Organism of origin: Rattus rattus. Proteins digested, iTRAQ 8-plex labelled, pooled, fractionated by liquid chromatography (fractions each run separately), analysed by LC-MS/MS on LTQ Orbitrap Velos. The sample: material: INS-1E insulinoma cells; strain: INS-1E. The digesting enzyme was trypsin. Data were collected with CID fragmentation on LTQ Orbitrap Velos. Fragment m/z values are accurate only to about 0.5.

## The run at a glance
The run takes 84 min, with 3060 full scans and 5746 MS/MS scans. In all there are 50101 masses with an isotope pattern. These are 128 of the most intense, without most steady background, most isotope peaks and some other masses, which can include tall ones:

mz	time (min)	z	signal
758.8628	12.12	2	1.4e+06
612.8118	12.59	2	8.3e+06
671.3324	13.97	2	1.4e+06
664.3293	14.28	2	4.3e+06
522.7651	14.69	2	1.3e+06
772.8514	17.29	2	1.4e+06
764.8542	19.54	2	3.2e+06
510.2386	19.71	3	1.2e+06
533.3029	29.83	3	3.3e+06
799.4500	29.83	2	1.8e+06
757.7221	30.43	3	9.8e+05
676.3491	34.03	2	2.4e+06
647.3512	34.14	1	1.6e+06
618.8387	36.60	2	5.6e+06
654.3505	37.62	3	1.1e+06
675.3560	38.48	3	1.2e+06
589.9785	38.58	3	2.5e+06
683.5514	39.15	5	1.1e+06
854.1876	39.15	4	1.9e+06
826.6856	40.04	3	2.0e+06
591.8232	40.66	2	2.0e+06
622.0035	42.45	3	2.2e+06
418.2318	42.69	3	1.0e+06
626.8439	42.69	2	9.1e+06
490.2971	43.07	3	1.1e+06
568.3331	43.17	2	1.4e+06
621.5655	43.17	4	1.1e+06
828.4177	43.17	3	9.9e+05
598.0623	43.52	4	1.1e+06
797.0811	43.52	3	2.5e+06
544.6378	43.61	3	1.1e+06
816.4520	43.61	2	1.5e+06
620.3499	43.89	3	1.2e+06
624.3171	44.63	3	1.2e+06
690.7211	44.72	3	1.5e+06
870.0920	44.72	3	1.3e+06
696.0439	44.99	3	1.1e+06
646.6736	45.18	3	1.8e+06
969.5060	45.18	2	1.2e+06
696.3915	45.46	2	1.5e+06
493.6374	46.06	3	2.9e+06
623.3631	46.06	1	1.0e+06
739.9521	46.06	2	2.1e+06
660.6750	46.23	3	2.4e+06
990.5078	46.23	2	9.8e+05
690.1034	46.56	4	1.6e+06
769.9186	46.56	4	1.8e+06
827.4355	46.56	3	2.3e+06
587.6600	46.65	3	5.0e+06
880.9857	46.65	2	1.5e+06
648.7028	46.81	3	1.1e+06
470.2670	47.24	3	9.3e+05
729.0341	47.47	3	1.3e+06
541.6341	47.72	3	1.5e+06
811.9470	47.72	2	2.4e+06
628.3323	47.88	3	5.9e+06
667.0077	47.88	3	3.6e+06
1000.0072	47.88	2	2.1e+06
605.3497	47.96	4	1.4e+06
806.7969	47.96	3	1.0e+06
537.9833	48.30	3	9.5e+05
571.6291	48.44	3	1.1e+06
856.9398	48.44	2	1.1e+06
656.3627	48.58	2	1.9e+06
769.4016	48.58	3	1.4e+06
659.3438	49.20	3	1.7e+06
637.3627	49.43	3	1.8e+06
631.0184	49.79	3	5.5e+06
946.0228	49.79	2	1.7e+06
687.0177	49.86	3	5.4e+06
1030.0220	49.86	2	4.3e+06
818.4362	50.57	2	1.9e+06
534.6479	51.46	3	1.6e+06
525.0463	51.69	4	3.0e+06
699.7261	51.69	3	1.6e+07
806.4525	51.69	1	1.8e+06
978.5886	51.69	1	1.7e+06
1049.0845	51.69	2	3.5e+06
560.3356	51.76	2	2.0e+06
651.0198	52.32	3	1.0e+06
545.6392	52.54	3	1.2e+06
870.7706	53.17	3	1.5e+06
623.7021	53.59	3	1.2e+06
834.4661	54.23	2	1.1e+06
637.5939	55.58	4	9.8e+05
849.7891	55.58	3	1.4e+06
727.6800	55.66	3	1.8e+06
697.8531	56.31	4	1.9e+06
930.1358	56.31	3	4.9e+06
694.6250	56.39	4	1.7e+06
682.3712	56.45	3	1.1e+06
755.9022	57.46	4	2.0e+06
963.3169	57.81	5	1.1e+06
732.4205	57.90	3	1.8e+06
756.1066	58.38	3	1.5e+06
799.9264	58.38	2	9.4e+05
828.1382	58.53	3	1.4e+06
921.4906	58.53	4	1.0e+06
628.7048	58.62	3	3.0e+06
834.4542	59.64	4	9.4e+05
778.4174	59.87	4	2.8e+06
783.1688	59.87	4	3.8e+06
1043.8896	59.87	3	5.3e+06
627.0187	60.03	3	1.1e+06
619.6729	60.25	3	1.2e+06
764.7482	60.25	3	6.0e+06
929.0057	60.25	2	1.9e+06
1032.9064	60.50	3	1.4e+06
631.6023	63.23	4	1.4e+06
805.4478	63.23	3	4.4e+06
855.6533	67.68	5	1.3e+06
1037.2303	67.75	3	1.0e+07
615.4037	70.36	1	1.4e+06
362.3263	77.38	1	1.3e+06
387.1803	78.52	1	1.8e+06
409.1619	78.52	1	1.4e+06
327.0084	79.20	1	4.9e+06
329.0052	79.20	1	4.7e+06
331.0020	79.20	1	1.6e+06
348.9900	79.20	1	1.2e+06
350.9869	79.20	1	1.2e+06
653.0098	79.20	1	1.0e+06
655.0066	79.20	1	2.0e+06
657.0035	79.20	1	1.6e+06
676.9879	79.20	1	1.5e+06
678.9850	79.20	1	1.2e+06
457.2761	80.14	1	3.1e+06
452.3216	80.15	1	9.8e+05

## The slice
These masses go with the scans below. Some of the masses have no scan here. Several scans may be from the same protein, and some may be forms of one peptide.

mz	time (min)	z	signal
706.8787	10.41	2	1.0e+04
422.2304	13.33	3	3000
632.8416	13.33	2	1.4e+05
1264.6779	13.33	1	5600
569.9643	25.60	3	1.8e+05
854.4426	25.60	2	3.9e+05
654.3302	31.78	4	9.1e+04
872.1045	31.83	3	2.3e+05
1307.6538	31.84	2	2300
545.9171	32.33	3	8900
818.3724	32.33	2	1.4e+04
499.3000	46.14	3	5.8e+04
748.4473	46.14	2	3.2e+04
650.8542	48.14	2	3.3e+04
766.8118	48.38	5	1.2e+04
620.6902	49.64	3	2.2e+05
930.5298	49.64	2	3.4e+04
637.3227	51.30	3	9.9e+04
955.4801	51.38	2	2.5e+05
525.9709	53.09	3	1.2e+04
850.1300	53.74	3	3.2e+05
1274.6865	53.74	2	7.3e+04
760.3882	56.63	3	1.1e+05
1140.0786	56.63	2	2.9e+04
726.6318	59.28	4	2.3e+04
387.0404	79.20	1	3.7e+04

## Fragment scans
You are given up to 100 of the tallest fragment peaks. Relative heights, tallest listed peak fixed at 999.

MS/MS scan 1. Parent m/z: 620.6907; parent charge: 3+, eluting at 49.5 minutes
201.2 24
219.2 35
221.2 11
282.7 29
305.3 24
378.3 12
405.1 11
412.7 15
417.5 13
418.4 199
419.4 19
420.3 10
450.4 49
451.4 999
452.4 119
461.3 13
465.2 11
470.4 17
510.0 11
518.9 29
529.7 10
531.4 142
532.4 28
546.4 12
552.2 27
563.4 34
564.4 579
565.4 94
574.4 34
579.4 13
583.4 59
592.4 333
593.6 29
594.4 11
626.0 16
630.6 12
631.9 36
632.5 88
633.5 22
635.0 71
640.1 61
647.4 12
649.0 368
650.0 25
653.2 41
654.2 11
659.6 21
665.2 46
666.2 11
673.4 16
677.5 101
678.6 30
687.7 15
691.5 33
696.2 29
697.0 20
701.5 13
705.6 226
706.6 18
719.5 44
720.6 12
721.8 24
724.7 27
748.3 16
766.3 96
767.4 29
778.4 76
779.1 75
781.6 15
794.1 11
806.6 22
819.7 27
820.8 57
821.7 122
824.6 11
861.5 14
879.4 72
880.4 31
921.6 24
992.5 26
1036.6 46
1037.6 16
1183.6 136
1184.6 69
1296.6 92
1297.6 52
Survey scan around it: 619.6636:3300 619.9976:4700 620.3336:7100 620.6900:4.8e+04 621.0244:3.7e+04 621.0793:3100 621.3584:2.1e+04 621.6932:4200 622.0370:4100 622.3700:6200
Marked peaks:
282.7: y2 2+
418.4: b1
419.4: b1 isotope
451.4: y1
452.4: y1 isotope
531.4: b2
532.4: b2 isotope
564.4: y2
565.4: y2 isotope
583.4: b8-H2O 2+
592.4: b8 2+
632.5: b3
633.5: b3 isotope
649.0: b9 2+
659.6: y3-H2O
677.5: y3
678.6: y3 isotope
691.5: a4
705.6: b10 2+
719.5: b4
720.6: b4 isotope
1036.6: b7
1037.6: b7 isotope
1183.6: b8
1184.6: b8 isotope
1296.6: b9
1297.6: b9 isotope
Interpretation: (+304.21)-ILTSSDDM(+15.99)LIK(+304.21)
P(correct): 99%
Source protein: Coatomer subunit beta' (Copb2, O35142, Rattus norvegicus)

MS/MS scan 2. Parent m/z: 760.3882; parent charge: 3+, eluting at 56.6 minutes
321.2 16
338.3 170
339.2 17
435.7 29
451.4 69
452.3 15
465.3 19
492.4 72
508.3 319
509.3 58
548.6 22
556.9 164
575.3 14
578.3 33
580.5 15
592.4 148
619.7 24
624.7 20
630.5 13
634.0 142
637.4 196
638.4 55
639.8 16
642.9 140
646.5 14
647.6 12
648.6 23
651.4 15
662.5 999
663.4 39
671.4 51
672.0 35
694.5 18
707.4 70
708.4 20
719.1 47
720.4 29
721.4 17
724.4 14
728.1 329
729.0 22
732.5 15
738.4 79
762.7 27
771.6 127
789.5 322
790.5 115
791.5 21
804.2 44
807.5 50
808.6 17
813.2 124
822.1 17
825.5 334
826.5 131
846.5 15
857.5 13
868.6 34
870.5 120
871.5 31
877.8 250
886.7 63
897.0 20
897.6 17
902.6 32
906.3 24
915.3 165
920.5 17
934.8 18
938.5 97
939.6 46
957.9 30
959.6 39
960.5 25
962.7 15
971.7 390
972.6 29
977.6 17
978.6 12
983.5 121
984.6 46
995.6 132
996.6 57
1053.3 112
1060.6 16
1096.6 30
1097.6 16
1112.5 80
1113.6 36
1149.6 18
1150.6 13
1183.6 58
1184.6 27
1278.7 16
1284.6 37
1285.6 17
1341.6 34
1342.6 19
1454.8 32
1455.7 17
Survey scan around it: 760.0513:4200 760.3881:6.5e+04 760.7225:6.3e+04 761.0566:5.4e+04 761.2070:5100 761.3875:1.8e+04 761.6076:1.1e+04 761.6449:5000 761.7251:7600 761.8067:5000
Marked peaks:
338.3: y2
451.4: y3
452.3: y3 isotope
508.3: y4
509.3: y4 isotope
556.9: b6 2+
578.3: b2
592.4: b7 2+
634.0: b8-H2O 2+
637.4: y5
638.4: y5 isotope
642.9: b8 2+
662.5: b9-H2O 2+
671.4: b9 2+
707.4: b3
708.4: b3 isotope
720.4: y6-H2O
721.4: y6-H2O isotope
728.1: b10 2+
738.4: y6
771.6: b11 2+
807.5: y7-H2O
808.6: y7-H2O isotope
813.2: b12-H2O 2+
825.5: y7
826.5: y7 isotope
870.5: b4
871.5: b4 isotope
915.3: b14 2+
938.5: y8
939.6: y8 isotope
971.7: b15 2+
983.5: b5
984.6: b5 isotope
995.6: y9
996.6: y9 isotope
1053.3: b16 2+
1096.6: y10
1097.6: y10 isotope
1112.5: b6
1113.6: b6 isotope
1183.6: b7
1184.6: b7 isotope
1284.6: b8
1285.6: b8 isotope
1341.6: b9
1342.6: b9 isotope
1454.8: b10
1455.7: b10 isotope
Interpretation: (+304.21)-C(+57.02)IEYIEATGLSTEGIYR
P(correct): 99%
Source protein: Rho GTPase-activating protein 35 (Arhgap35, P81128, Rattus norvegicus)

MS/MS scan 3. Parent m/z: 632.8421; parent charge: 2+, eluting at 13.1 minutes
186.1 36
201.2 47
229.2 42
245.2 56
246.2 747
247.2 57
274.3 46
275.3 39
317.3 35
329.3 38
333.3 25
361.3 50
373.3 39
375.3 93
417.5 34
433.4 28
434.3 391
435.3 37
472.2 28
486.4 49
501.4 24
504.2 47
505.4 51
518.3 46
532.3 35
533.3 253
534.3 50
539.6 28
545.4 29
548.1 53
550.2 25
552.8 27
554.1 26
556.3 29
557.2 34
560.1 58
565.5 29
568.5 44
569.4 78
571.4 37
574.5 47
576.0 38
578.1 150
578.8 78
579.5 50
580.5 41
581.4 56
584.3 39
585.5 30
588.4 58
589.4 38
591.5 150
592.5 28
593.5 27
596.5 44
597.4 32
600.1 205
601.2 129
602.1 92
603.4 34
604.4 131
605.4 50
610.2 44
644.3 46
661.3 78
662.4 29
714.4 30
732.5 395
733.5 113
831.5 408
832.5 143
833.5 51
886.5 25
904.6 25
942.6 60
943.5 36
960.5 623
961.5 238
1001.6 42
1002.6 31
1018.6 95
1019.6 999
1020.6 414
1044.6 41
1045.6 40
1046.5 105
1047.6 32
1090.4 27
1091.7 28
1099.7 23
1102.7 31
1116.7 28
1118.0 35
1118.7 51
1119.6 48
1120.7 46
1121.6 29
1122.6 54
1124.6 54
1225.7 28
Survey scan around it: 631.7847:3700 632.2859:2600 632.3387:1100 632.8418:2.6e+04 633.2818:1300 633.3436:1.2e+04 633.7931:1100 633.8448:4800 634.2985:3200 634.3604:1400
Marked peaks:
229.2: y2-NH3
246.2: y2
361.3: y3
434.3: b1
435.3: b1 isotope
505.4: a2
533.3: y5 or b2
604.4: b3
605.4: b3 isotope
644.3: y6-NH3
661.3: y6
662.4: y6 isotope
732.5: y7 or b4
831.5: y8
832.5: y8 isotope
833.5: b5
886.5: b6-H2O
904.6: b6
1001.6: b7-H2O
1019.6: b7
1020.6: b7 isotope
Interpretation: (+304.21)-EVAQTADAR
P(correct): 99%
Source protein: 1-phosphatidylinositol 4,5-bisphosphate phosphodiesterase gamma-1 (Plcg1, P10686, Rattus norvegicus)

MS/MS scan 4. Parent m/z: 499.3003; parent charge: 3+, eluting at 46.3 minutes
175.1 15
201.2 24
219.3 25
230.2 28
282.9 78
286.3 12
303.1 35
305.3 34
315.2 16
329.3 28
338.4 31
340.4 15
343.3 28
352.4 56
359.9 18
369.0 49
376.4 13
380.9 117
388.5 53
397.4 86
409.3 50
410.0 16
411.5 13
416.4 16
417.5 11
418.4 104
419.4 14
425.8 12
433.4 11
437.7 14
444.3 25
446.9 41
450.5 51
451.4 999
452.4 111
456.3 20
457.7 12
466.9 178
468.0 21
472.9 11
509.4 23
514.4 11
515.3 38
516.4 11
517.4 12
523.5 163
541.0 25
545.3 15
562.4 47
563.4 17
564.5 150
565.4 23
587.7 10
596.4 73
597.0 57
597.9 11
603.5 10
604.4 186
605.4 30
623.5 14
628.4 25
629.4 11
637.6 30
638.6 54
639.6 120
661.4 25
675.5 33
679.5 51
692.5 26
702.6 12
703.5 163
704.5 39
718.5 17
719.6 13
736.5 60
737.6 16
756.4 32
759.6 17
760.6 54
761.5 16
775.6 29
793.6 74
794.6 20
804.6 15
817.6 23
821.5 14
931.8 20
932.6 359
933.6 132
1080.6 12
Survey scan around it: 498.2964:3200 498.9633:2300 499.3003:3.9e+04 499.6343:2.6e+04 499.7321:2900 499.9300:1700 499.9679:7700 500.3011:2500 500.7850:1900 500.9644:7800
Marked peaks:
282.9: y2 2+
352.4: b4 2+
369.0: y4 2+
380.9: b5 2+
397.4: y5 2+
409.3: b6 2+
418.4: b1
419.4: b1 isotope
446.9: y6 2+
451.4: y1
452.4: y1 isotope
466.9: b7 2+
523.5: b8 2+
564.5: y2
565.4: y2 isotope
604.4: b3
605.4: b3 isotope
679.5: y3
703.5: b4
704.5: b4 isotope
736.5: y4
737.6: y4 isotope
760.6: b5
761.5: b5 isotope
775.6: y5-H2O
793.6: y5
794.6: y5 isotope
817.6: b6
932.6: b7
933.6: b7 isotope
Interpretation: (+304.21)-LADVGGDLK(+304.21)
P(correct): 99%
Source protein: Synergin gamma (Synrg, Q9JKC9, Rattus norvegicus)

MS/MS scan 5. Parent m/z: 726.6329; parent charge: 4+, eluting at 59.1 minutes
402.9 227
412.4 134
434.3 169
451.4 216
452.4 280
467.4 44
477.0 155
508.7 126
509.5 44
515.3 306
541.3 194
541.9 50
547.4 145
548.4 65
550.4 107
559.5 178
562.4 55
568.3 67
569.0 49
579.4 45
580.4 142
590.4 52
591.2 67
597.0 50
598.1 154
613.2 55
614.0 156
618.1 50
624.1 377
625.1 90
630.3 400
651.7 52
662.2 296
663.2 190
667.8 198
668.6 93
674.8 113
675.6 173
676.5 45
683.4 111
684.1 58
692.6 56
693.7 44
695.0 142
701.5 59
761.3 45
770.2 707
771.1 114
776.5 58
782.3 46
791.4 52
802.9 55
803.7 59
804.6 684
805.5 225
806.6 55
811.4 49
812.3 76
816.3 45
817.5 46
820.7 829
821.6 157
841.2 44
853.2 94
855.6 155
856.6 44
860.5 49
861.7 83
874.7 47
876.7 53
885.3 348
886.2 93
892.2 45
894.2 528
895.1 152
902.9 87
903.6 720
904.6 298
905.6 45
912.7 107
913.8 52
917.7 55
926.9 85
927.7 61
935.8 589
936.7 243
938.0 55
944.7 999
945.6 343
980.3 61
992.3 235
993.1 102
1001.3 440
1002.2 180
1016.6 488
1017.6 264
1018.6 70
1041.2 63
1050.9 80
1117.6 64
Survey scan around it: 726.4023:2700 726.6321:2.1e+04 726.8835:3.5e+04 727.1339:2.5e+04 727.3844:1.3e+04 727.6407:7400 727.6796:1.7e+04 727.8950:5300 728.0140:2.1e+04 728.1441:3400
Marked peaks:
412.4: y4 2+
434.3: b1
451.4: y1
477.0: y5 2+
547.4: b2
548.4: b2 isotope
562.4: y2-H2O
580.4: y2
598.1: y7 2+
630.3: y13 3+
675.6: b3
676.5: b3 isotope
683.4: b9 2+
770.2: y10 2+
804.6: b4
805.5: b4 isotope
820.7: y11 2+
855.6: b12 2+
894.2: y12 2+
903.6: b5
904.6: b5 isotope
944.7: y13 2+
1001.3: y14 2+
1016.6: b6
1017.6: b6 isotope
1050.9: y15 2+
1117.6: b7
Interpretation: (+304.21)-ELQEVITM(+15.99)TSQELEESREK(+304.21)
P(correct): 99%
Source protein: Golgin A3 (Golga3, D3ZLD5, Rattus norvegicus)

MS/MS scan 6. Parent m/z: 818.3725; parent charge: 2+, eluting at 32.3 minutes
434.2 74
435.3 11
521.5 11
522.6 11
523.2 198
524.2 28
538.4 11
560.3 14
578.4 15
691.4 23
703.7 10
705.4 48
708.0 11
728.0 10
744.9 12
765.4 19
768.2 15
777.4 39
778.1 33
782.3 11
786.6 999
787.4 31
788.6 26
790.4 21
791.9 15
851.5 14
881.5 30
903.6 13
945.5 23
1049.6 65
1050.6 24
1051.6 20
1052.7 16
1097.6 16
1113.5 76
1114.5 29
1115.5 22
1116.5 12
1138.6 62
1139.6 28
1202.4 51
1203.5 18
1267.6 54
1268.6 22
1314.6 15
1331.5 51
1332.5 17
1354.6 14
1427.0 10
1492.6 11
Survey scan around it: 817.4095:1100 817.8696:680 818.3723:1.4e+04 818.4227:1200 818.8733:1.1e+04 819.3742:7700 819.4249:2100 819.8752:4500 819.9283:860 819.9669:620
Marked peaks:
434.2: b1
435.3: b1 isotope
523.2: y5
524.2: y5 isotope
691.4: b4
945.5: y8
1113.5: b7
1114.5: b7 isotope
1202.4: y11
1203.5: y11 isotope
1314.6: b10
Interpretation: (+304.21)-ESGIC(+57.02)M(+15.99)DSGGFR
P(correct): 99%
Source protein: Secernin-2 (Scrn2, Q6AYR8, Rattus norvegicus)

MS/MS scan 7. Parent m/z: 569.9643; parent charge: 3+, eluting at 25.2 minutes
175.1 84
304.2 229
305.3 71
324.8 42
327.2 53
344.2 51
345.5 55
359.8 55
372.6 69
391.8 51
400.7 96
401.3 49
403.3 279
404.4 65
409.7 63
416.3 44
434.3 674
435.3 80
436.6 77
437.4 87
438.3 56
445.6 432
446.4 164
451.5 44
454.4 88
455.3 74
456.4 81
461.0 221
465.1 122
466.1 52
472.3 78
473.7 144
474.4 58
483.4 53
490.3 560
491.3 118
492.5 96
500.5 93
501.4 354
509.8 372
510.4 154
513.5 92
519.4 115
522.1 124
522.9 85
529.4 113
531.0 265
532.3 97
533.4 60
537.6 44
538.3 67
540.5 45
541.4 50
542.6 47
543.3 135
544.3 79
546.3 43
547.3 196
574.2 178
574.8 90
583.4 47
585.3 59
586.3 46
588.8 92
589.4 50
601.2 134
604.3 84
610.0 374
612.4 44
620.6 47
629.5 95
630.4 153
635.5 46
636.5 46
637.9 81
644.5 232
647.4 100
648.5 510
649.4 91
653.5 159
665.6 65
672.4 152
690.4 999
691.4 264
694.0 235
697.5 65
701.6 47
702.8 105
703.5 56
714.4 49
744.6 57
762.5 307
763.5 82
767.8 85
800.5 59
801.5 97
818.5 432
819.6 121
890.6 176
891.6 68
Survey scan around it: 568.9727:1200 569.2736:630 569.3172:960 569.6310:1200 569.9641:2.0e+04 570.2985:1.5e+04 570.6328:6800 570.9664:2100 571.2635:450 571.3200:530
Marked peaks:
175.1: y1
304.2: y2
403.3: y3
404.4: y3 isotope
434.3: b1
435.3: b1 isotope
472.3: y4-H2O
490.3: y4
491.3: y4 isotope
509.8: b6 2+
519.4: a2
529.4: b2-H2O
531.0: y9 2+
610.0: b8 2+
630.4: b3-H2O
637.9: y11 2+
644.5: b9-H2O 2+
648.5: b3
649.4: b3 isotope
653.5: b9 2+
690.4: y6
691.4: y6 isotope
762.5: b4
763.5: b4 isotope
801.5: y7-NH3
818.5: y7
819.6: y7 isotope
890.6: b5
891.6: b5 isotope
Interpretation: (+304.21)-ELTNQQEASVER
P(correct): 99%
Source protein: Dynactin subunit 1 (Dctn1, P28023, Rattus norvegicus)

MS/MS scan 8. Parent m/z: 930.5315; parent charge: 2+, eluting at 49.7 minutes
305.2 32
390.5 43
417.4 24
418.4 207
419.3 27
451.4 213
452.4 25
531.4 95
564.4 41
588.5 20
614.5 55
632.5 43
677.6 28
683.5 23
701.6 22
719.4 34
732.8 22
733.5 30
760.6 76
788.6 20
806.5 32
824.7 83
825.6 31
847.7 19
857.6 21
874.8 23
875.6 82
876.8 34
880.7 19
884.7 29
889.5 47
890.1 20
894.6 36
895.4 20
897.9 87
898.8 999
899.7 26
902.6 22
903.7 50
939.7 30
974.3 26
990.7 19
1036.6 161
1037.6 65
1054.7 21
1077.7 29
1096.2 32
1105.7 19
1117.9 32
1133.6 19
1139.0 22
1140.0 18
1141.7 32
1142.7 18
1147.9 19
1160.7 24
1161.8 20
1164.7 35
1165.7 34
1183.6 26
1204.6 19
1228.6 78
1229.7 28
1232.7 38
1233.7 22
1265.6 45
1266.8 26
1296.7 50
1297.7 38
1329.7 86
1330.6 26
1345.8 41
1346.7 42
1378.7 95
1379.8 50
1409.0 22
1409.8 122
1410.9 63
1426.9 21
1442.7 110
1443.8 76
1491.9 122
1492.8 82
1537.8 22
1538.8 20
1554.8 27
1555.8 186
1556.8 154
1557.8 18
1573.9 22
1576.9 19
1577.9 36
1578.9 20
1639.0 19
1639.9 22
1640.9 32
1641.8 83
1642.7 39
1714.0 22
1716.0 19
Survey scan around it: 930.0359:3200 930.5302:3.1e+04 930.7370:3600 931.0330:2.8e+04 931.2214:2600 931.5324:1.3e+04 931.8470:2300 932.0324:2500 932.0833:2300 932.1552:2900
Same neutral mass as scan 1, in a different charge state and at about the same time. The peaks in common include that scan's b3, b4, b7, b8, b9, y1, y2 and y3.
Marked peaks:
390.5: a1
418.4: b1
419.3: b1 isotope
451.4: y1
452.4: y1 isotope
531.4: b2
564.4: y2
614.5: b3-H2O
632.5: b3
677.6: y3
701.6: b4-H2O
719.4: b4
788.6: b5-H2O
824.7: y4
825.6: y4 isotope
939.7: y5
1036.6: b7
1054.7: y6
1141.7: y7
1142.7: y7 isotope
1183.6: b8
1228.6: y8
1229.7: y8 isotope
1296.7: b9
1297.7: b9 isotope
1329.7: y9
1330.6: y9 isotope
1409.8: b10
1410.9: b10 isotope
1442.7: y10
1443.8: y10 isotope
Interpretation: (+304.21)-ILTSSDDM(+15.99)LIK(+304.21)
P(correct): 99%
Source protein: Coatomer subunit beta' (Copb2, O35142, Rattus norvegicus)

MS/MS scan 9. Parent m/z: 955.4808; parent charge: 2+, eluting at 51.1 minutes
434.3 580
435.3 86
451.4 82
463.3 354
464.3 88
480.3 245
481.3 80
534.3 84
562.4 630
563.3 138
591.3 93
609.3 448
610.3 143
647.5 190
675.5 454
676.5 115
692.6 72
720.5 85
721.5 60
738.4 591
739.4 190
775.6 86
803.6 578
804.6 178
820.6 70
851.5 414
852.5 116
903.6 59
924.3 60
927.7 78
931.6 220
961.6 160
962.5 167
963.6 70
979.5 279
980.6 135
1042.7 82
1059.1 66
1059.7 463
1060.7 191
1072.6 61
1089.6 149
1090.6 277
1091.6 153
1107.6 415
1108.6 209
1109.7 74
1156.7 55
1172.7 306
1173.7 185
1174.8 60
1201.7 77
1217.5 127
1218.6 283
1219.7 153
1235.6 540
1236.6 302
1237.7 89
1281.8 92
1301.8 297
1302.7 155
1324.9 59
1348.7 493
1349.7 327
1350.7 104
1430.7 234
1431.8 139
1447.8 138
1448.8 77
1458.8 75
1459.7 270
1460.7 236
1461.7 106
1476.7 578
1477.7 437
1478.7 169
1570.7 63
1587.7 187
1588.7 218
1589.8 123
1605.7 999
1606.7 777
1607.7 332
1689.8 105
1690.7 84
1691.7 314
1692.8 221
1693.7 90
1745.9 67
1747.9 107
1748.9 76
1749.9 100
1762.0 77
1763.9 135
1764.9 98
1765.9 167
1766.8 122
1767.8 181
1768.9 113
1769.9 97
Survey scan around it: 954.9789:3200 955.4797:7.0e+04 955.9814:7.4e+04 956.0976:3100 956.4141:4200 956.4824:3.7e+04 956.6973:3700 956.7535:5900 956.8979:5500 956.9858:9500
Marked peaks:
434.3: b1
435.3: b1 isotope
463.3: y3-NH3
464.3: y3-NH3 isotope
480.3: y3
481.3: y3 isotope
534.3: a2
562.4: b2
563.3: b2 isotope
591.3: y4-H2O
609.3: y4
610.3: y4 isotope
647.5: a3
675.5: b3
676.5: b3 isotope
738.4: y5
739.4: y5 isotope
803.6: b4
804.6: b4 isotope
851.5: y6
852.5: y6 isotope
903.6: a5
931.6: b5
962.5: y7-NH3
963.6: y7-NH3 isotope
979.5: y7
980.6: y7 isotope
1059.7: b6
1060.7: b6 isotope
1089.6: y8-H2O
1090.6: y8-NH3
1091.6: y8-NH3 isotope
1107.6: y8
1108.6: y8 isotope
1172.7: b7
1173.7: b7 isotope
1218.6: y9-NH3
1219.7: y9-NH3 isotope
1235.6: y9
1236.6: y9 isotope
1301.8: b8
1302.7: b8 isotope
1348.7: y10
1349.7: y10 isotope
1430.7: b9
1431.8: b9 isotope
1458.8: y11-H2O
1476.7: y11
1477.7: y11 isotope
Interpretation: (+304.21)-EQLQQQIEEW(+31.99)SR
P(correct): 85%
Source protein: MIA SH3 domain ER export factor 3 (Mia3, A0ABK0LMS4, Rattus norvegicus)

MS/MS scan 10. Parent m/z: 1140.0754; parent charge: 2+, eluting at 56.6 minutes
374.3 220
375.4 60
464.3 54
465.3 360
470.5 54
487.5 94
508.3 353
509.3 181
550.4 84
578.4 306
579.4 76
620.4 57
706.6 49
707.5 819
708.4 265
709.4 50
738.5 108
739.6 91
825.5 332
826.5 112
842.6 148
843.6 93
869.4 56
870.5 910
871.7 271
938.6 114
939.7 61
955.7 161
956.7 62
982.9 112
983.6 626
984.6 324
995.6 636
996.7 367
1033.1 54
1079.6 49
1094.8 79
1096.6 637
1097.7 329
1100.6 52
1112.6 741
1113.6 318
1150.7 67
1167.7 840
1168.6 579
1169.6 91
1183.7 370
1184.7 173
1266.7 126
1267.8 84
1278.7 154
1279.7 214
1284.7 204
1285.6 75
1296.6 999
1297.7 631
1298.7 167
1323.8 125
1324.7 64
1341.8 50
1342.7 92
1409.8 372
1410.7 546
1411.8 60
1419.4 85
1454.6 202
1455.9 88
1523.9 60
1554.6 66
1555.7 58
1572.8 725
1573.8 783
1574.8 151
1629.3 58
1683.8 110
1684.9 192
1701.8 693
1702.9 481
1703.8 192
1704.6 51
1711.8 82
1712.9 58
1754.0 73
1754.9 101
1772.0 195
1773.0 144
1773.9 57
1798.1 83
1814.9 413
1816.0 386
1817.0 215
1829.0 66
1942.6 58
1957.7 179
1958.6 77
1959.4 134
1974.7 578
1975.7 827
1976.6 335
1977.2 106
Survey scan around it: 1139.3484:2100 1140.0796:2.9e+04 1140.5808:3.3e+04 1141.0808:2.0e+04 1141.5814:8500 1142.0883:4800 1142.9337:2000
The same neutral mass as scan 2, at another charge and at about the same time. The peaks in common include that scan's b9, b10, y4, y6, y7, y8, y9 and y10.
Marked peaks:
465.3: b1
508.3: y4
550.4: a2
578.4: b2
579.4: b2 isotope
620.4: y5-NH3
707.5: b3
708.4: b3 isotope
738.5: y6
825.5: y7
826.5: y7 isotope
842.6: y15-H2O 2+ or a4
870.5: b4
871.7: b4 isotope
938.6: y8
939.7: y8 isotope
983.6: b5
984.6: b5 isotope
995.6: y9
996.7: y9 isotope
1079.6: y10-NH3
1096.6: y10
1097.7: y10 isotope
1112.6: b6
1113.6: b6 isotope
1150.7: y11-NH3
1167.7: y11
1168.6: y11 isotope
1183.7: b7
1184.7: b7 isotope
1266.7: b8-H2O
1267.8: b8-H2O isotope
1278.7: y12-H2O
1279.7: y12-NH3
1284.7: b8
1285.6: b8 isotope
1296.6: y12
1297.7: y12 isotope
1323.8: b9-H2O
1341.8: b9
1409.8: y13
1454.6: b10
1523.9: b11-H2O
1572.8: y14
1573.8: y14 isotope
1683.8: y15-H2O
1684.9: y15-NH3
1701.8: y15
1702.9: y15 isotope
1754.0: b13-H2O
1772.0: b13
1773.0: b13 isotope
1814.9: y16
1816.0: y16 isotope
1829.0: b14
Interpretation: (+304.21)-C(+57.02)IEYIEATGLSTEGIYR
P(correct): 99%
Source protein: Rho GTPase-activating protein 35 (Arhgap35, P81128, Rattus norvegicus)

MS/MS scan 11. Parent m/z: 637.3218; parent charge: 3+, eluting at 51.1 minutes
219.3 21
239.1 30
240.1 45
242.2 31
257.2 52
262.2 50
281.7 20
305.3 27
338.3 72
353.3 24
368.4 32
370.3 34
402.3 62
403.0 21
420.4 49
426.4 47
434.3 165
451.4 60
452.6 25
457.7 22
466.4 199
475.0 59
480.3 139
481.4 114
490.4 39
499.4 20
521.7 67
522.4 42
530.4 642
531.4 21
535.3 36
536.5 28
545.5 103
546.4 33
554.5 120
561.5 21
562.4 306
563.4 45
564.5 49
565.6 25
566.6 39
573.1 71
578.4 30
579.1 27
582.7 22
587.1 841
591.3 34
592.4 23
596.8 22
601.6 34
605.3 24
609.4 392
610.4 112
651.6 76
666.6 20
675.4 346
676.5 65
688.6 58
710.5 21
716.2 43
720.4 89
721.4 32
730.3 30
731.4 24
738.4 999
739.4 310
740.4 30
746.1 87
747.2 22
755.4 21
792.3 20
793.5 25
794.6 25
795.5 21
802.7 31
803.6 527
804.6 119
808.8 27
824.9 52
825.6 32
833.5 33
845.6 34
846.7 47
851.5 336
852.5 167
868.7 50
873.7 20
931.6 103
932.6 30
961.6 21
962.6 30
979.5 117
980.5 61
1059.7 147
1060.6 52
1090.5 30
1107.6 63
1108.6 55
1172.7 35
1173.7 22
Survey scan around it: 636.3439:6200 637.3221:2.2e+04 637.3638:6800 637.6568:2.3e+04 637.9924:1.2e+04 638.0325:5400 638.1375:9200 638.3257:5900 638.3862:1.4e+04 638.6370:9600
Same neutral mass as scan 9, at another charge and at about the same time. The peaks in common include scan 9's b6, b7, y3, y4, y5, y6, y7 and y8.
Marked peaks:
262.2: y2
426.4: y6 2+
434.3: b1
466.4: b5 2+
480.3: y3
490.4: y7 2+
530.4: b6 2+
545.5: y8-H2O 2+
554.5: y8 2+
562.4: b2
563.4: b2 isotope
587.1: b7 2+
591.3: y4-H2O
609.4: y4
610.4: y4 isotope
720.4: y5-H2O
738.4: y5
739.4: y5 isotope
803.6: b4
804.6: b4 isotope
851.5: y6
852.5: y6 isotope
931.6: b5
932.6: b5 isotope
979.5: y7
980.5: y7 isotope
1059.7: b6
1060.6: b6 isotope
1107.6: y8
1108.6: y8 isotope
1172.7: b7
1173.7: b7 isotope
Interpretation: (+304.21)-EQLQQQIEEW(+31.99)SR
P(correct): 90%
Source protein: MIA SH3 domain ER export factor 3 (Mia3, A0ABK0LMS4, Rattus norvegicus)

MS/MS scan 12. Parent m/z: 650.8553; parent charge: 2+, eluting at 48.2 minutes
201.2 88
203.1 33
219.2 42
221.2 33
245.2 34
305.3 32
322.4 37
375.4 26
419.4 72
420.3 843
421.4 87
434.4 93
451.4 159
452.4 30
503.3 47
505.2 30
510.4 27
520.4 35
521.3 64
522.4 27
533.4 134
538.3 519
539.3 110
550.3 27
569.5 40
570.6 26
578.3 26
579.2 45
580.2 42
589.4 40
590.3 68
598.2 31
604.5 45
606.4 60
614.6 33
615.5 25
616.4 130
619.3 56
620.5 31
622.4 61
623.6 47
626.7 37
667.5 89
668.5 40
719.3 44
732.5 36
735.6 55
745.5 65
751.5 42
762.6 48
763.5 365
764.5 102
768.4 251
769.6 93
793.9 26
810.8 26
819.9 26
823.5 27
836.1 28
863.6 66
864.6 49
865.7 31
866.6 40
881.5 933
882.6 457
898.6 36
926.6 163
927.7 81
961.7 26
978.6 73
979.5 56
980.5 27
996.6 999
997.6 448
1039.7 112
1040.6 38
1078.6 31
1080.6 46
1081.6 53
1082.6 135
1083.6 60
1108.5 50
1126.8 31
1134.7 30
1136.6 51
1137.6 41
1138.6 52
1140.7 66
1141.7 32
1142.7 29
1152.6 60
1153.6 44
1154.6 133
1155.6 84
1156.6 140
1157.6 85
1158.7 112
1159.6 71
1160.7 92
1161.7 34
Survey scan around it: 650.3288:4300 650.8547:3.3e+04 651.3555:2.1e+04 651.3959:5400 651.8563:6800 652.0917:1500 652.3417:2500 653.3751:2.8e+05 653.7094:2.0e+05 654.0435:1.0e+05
Marked peaks:
375.4: y3
420.3: b1
421.4: b1 isotope
520.4: y4-H2O
521.3: y4-NH3
522.4: y4-NH3 isotope
533.4: b2
538.3: y4
539.3: y4 isotope
606.4: a3
616.4: b3-H2O
667.5: y5
668.5: y5 isotope
745.5: b4-H2O
763.5: b4
764.5: b4 isotope
768.4: y6
769.6: y6 isotope
863.6: y7-H2O
881.5: y7
882.6: y7 isotope
898.6: a5
926.6: b5
927.7: b5 isotope
1039.7: b6
1040.6: b6 isotope
1108.5: b7-H2O
Interpretation: (+304.21)-DLTEYLSR
P(correct): 99%
Source protein: Heterogeneous nuclear ribonucleoprotein D-like, isoform CRA_a (Hnrpdl, A6K616, Rattus norvegicus)

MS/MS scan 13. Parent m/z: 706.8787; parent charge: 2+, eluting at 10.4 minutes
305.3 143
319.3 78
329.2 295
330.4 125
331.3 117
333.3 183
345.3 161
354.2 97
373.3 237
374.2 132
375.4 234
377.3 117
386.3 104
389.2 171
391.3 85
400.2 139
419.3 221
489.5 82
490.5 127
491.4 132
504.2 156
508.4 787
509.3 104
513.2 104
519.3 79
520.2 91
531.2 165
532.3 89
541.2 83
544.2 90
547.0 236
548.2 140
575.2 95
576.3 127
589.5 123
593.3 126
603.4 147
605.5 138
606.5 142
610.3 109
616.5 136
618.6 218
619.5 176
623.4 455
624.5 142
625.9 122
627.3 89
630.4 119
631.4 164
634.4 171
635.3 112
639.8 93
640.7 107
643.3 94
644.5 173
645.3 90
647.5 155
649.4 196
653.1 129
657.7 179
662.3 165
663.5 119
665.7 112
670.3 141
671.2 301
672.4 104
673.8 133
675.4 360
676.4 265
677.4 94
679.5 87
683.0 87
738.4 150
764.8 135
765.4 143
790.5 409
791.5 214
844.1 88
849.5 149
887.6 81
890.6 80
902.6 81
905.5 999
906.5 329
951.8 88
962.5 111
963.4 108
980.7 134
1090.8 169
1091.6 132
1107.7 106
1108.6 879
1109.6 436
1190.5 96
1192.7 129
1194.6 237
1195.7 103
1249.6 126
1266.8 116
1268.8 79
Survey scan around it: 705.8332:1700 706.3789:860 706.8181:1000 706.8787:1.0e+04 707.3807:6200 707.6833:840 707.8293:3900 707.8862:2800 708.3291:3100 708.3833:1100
Marked peaks:
391.3: a1
419.3: b1
508.4: y2
509.3: y2 isotope
519.3: a2
623.4: y3
624.5: y3 isotope
647.5: a3
675.4: b3
738.4: y4
790.5: b4
791.5: b4 isotope
849.5: y5-NH3
905.5: b5
906.5: b5 isotope
962.5: b6
Interpretation: (+304.21)-NQQDDGK(+304.21)
P(correct): 98%
Source protein: Heterogeneous nuclear ribonucleoprotein D-like, isoform CRA_a (Hnrpdl, A6K616, Rattus norvegicus)

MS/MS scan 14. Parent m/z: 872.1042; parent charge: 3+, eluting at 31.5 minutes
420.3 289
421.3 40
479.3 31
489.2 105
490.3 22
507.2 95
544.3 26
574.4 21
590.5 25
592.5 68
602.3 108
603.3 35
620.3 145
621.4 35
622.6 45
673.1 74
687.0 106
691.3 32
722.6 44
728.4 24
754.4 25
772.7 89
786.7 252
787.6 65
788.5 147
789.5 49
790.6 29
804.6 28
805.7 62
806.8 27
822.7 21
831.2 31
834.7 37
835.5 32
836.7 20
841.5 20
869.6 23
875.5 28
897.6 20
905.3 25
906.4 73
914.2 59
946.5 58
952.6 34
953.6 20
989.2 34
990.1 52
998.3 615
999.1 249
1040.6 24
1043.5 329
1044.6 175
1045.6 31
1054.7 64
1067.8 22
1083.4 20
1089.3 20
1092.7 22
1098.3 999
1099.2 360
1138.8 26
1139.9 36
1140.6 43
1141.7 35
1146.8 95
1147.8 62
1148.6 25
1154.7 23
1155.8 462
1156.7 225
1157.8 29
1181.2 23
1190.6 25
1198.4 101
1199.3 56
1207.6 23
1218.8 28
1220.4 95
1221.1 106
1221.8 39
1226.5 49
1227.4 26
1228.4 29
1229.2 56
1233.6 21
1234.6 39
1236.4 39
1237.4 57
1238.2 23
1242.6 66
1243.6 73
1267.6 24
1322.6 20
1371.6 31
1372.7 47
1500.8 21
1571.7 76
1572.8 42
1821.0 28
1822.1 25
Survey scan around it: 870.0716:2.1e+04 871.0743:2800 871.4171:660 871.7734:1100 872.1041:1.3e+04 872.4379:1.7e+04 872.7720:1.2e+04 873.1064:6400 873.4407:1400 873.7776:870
Marked peaks:
420.3: b1
421.3: b1 isotope
479.3: a2
489.2: b2-H2O
490.3: b2-H2O isotope
507.2: b2
602.3: b3-H2O
603.3: b3-H2O isotope
620.3: b3
621.4: b3 isotope
687.0: b10 2+
691.3: y6
786.7: b12 2+
788.5: y7
789.5: y7 isotope
804.6: b5
875.5: y8
946.5: y9
998.3: y19 2+
1043.5: y10
1044.6: y10 isotope
1054.7: y20 2+
1098.3: y21 2+
1221.1: b21 2+
1242.6: y12
1243.6: b9
1371.6: y13
1372.7: b10
1500.8: y14
1571.7: b12
1572.8: b12 isotope
Interpretation: (+304.21)-DSLPSGPREEAQPASPSSVQDR
P(correct): 99%
Source protein: MIA SH3 domain ER export factor 3 (Mia3, A0ABK0LMS4, Rattus norvegicus)

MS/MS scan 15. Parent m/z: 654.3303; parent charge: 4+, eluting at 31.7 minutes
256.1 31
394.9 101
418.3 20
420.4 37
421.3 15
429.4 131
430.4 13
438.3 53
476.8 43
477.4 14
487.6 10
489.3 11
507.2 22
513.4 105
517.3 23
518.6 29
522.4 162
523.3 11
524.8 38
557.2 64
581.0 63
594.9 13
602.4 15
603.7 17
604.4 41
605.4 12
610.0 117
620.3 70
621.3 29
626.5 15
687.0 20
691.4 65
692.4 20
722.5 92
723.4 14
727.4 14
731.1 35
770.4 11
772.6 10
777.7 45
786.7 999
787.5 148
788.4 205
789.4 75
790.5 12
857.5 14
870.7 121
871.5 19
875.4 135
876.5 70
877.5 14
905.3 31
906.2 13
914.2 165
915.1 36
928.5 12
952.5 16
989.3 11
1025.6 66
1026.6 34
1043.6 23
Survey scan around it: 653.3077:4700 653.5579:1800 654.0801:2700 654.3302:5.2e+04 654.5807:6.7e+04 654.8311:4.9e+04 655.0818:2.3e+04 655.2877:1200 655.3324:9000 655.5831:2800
The same neutral mass as scan 14, in a different charge state and at about the same time. Shared peaks include scan 14's b1, b2, b3, b12 2+, y6, y7, y8 and y10.
Marked peaks:
394.9: y7 2+
418.3: y3
420.4: b1
421.3: b1 isotope
438.3: y8 2+
507.2: b2
517.3: y4
522.4: y10 2+
604.4: y5
605.4: y5 isotope
620.3: b3
621.3: b3 isotope
691.4: y6
692.4: y6 isotope
722.5: b11 2+
786.7: b12 2+
788.4: y7
789.4: y7 isotope
870.7: b14 2+
875.4: y8
876.5: y8 isotope
914.2: b15 2+
1025.6: y10-H2O
1043.6: y10
Interpretation: (+304.21)-DSLPSGPREEAQPASPSSVQDR
P(correct): 99%
Source protein: MIA SH3 domain ER export factor 3 (Mia3, A0ABK0LMS4, Rattus norvegicus)

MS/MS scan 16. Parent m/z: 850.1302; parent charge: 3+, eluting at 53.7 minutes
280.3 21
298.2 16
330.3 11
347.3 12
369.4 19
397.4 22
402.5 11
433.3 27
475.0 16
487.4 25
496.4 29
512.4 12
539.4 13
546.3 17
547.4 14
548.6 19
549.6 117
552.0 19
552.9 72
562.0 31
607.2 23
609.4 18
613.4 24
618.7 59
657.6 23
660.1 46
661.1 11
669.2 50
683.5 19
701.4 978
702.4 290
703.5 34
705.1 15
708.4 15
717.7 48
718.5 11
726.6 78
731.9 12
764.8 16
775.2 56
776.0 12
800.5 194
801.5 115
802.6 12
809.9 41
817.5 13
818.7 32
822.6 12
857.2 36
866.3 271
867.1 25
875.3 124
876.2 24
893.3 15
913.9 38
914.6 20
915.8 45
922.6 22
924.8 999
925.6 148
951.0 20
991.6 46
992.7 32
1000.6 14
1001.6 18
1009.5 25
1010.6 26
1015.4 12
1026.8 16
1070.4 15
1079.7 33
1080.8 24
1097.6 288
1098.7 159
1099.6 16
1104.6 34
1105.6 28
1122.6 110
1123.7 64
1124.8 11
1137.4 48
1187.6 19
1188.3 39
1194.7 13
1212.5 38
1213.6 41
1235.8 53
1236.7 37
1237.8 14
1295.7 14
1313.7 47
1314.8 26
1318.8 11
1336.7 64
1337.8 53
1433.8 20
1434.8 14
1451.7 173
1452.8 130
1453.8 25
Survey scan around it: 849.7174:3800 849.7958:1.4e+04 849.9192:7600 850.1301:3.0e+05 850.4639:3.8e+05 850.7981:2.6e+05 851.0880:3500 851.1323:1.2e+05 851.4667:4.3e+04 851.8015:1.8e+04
Marked peaks:
433.3: b1
549.6: y10 2+
701.4: y6
702.4: y6 isotope
726.6: b11 2+
800.5: y7
801.5: y7 isotope
866.3: b14-H2O 2+
875.3: b14 2+
922.6: b6
924.8: b15 2+
991.6: b7-H2O
992.7: b7-H2O isotope
1009.5: b7
1097.6: y10
1098.7: y10 isotope
1104.6: b8-H2O
1122.6: b8
1123.7: b8 isotope
1235.8: b9
1236.7: b9 isotope
1313.7: y12
1314.8: y12 isotope
1336.7: b10
1337.8: b10 isotope
1433.8: b11-H2O
1451.7: b11
1452.8: b11 isotope
Interpretation: (+304.21)-QLSTSTSILTDPSLVPEQATR
P(correct): 99%
Source protein: Carbohydrate-responsive element-binding protein (Mlxipl, Q8VIP2, Rattus norvegicus)

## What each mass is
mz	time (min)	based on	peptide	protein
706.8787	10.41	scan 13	(+304.21)-NQQDDGK(+304.21)	Hnrpdl
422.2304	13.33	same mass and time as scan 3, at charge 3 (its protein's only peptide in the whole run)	(+304.21)-EVAQTADAR	Plcg1 (rests on one peptide)
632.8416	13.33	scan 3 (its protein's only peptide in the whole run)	(+304.21)-EVAQTADAR	Plcg1 (rests on one peptide)
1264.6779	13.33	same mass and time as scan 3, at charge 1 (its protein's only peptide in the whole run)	(+304.21)-EVAQTADAR	Plcg1 (rests on one peptide)
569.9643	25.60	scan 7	(+304.21)-ELTNQQEASVER	Dctn1
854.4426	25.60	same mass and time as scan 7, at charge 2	(+304.21)-ELTNQQEASVER	Dctn1
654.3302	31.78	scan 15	(+304.21)-DSLPSGPREEAQPASPSSVQDR	Mia3
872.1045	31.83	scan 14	(+304.21)-DSLPSGPREEAQPASPSSVQDR	Mia3
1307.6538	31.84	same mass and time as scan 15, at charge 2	(+304.21)-DSLPSGPREEAQPASPSSVQDR	Mia3
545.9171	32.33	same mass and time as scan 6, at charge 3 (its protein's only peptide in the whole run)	(+304.21)-ESGIC(+57.02)M(+15.99)DSGGFR	Scrn2 (rests on one peptide)
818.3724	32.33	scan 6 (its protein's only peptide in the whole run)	(+304.21)-ESGIC(+57.02)M(+15.99)DSGGFR	Scrn2 (rests on one peptide)
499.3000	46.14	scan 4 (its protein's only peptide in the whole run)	(+304.21)-LADVGGDLK(+304.21)	Synrg (rests on one peptide)
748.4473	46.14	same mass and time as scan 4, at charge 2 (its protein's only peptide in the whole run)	(+304.21)-LADVGGDLK(+304.21)	Synrg (rests on one peptide)
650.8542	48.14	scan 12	(+304.21)-DLTEYLSR	Hnrpdl
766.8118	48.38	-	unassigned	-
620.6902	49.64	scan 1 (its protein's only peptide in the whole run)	(+304.21)-ILTSSDDM(+15.99)LIK(+304.21)	Copb2 (rests on one peptide)
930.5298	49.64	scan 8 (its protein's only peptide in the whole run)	(+304.21)-ILTSSDDM(+15.99)LIK(+304.21)	Copb2 (rests on one peptide)
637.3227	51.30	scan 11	(+304.21)-EQLQQQIEEW(+31.99)SR	Mia3
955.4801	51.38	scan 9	(+304.21)-EQLQQQIEEW(+31.99)SR	Mia3
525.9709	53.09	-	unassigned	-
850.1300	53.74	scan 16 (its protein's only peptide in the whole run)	(+304.21)-QLSTSTSILTDPSLVPEQATR	Mlxipl (rests on one peptide)
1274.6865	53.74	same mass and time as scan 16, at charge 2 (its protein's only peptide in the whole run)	(+304.21)-QLSTSTSILTDPSLVPEQATR	Mlxipl (rests on one peptide)
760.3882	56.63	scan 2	(+304.21)-C(+57.02)IEYIEATGLSTEGIYR	Arhgap35
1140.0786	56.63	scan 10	(+304.21)-C(+57.02)IEYIEATGLSTEGIYR	Arhgap35
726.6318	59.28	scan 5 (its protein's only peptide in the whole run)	(+304.21)-ELQEVITM(+15.99)TSQELEESREK(+304.21)	Golga3 (rests on one peptide)
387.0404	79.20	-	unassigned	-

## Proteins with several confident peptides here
- Scans 9, 11, 14 and 15: 2 peptides of MIA SH3 domain ER export factor 3 (Mia3, A0ABK0LMS4, Rattus norvegicus). These scans cover residues 1427-1438 and 1939-1960 of its 1968 residues.
- Scans 12 and 13: 2 peptides of Heterogeneous nuclear ribonucleoprotein D-like, isoform CRA_a (Hnrpdl, A6K616, Rattus norvegicus). These scans cover residues 24-30 and 44-51 of its 161 residues.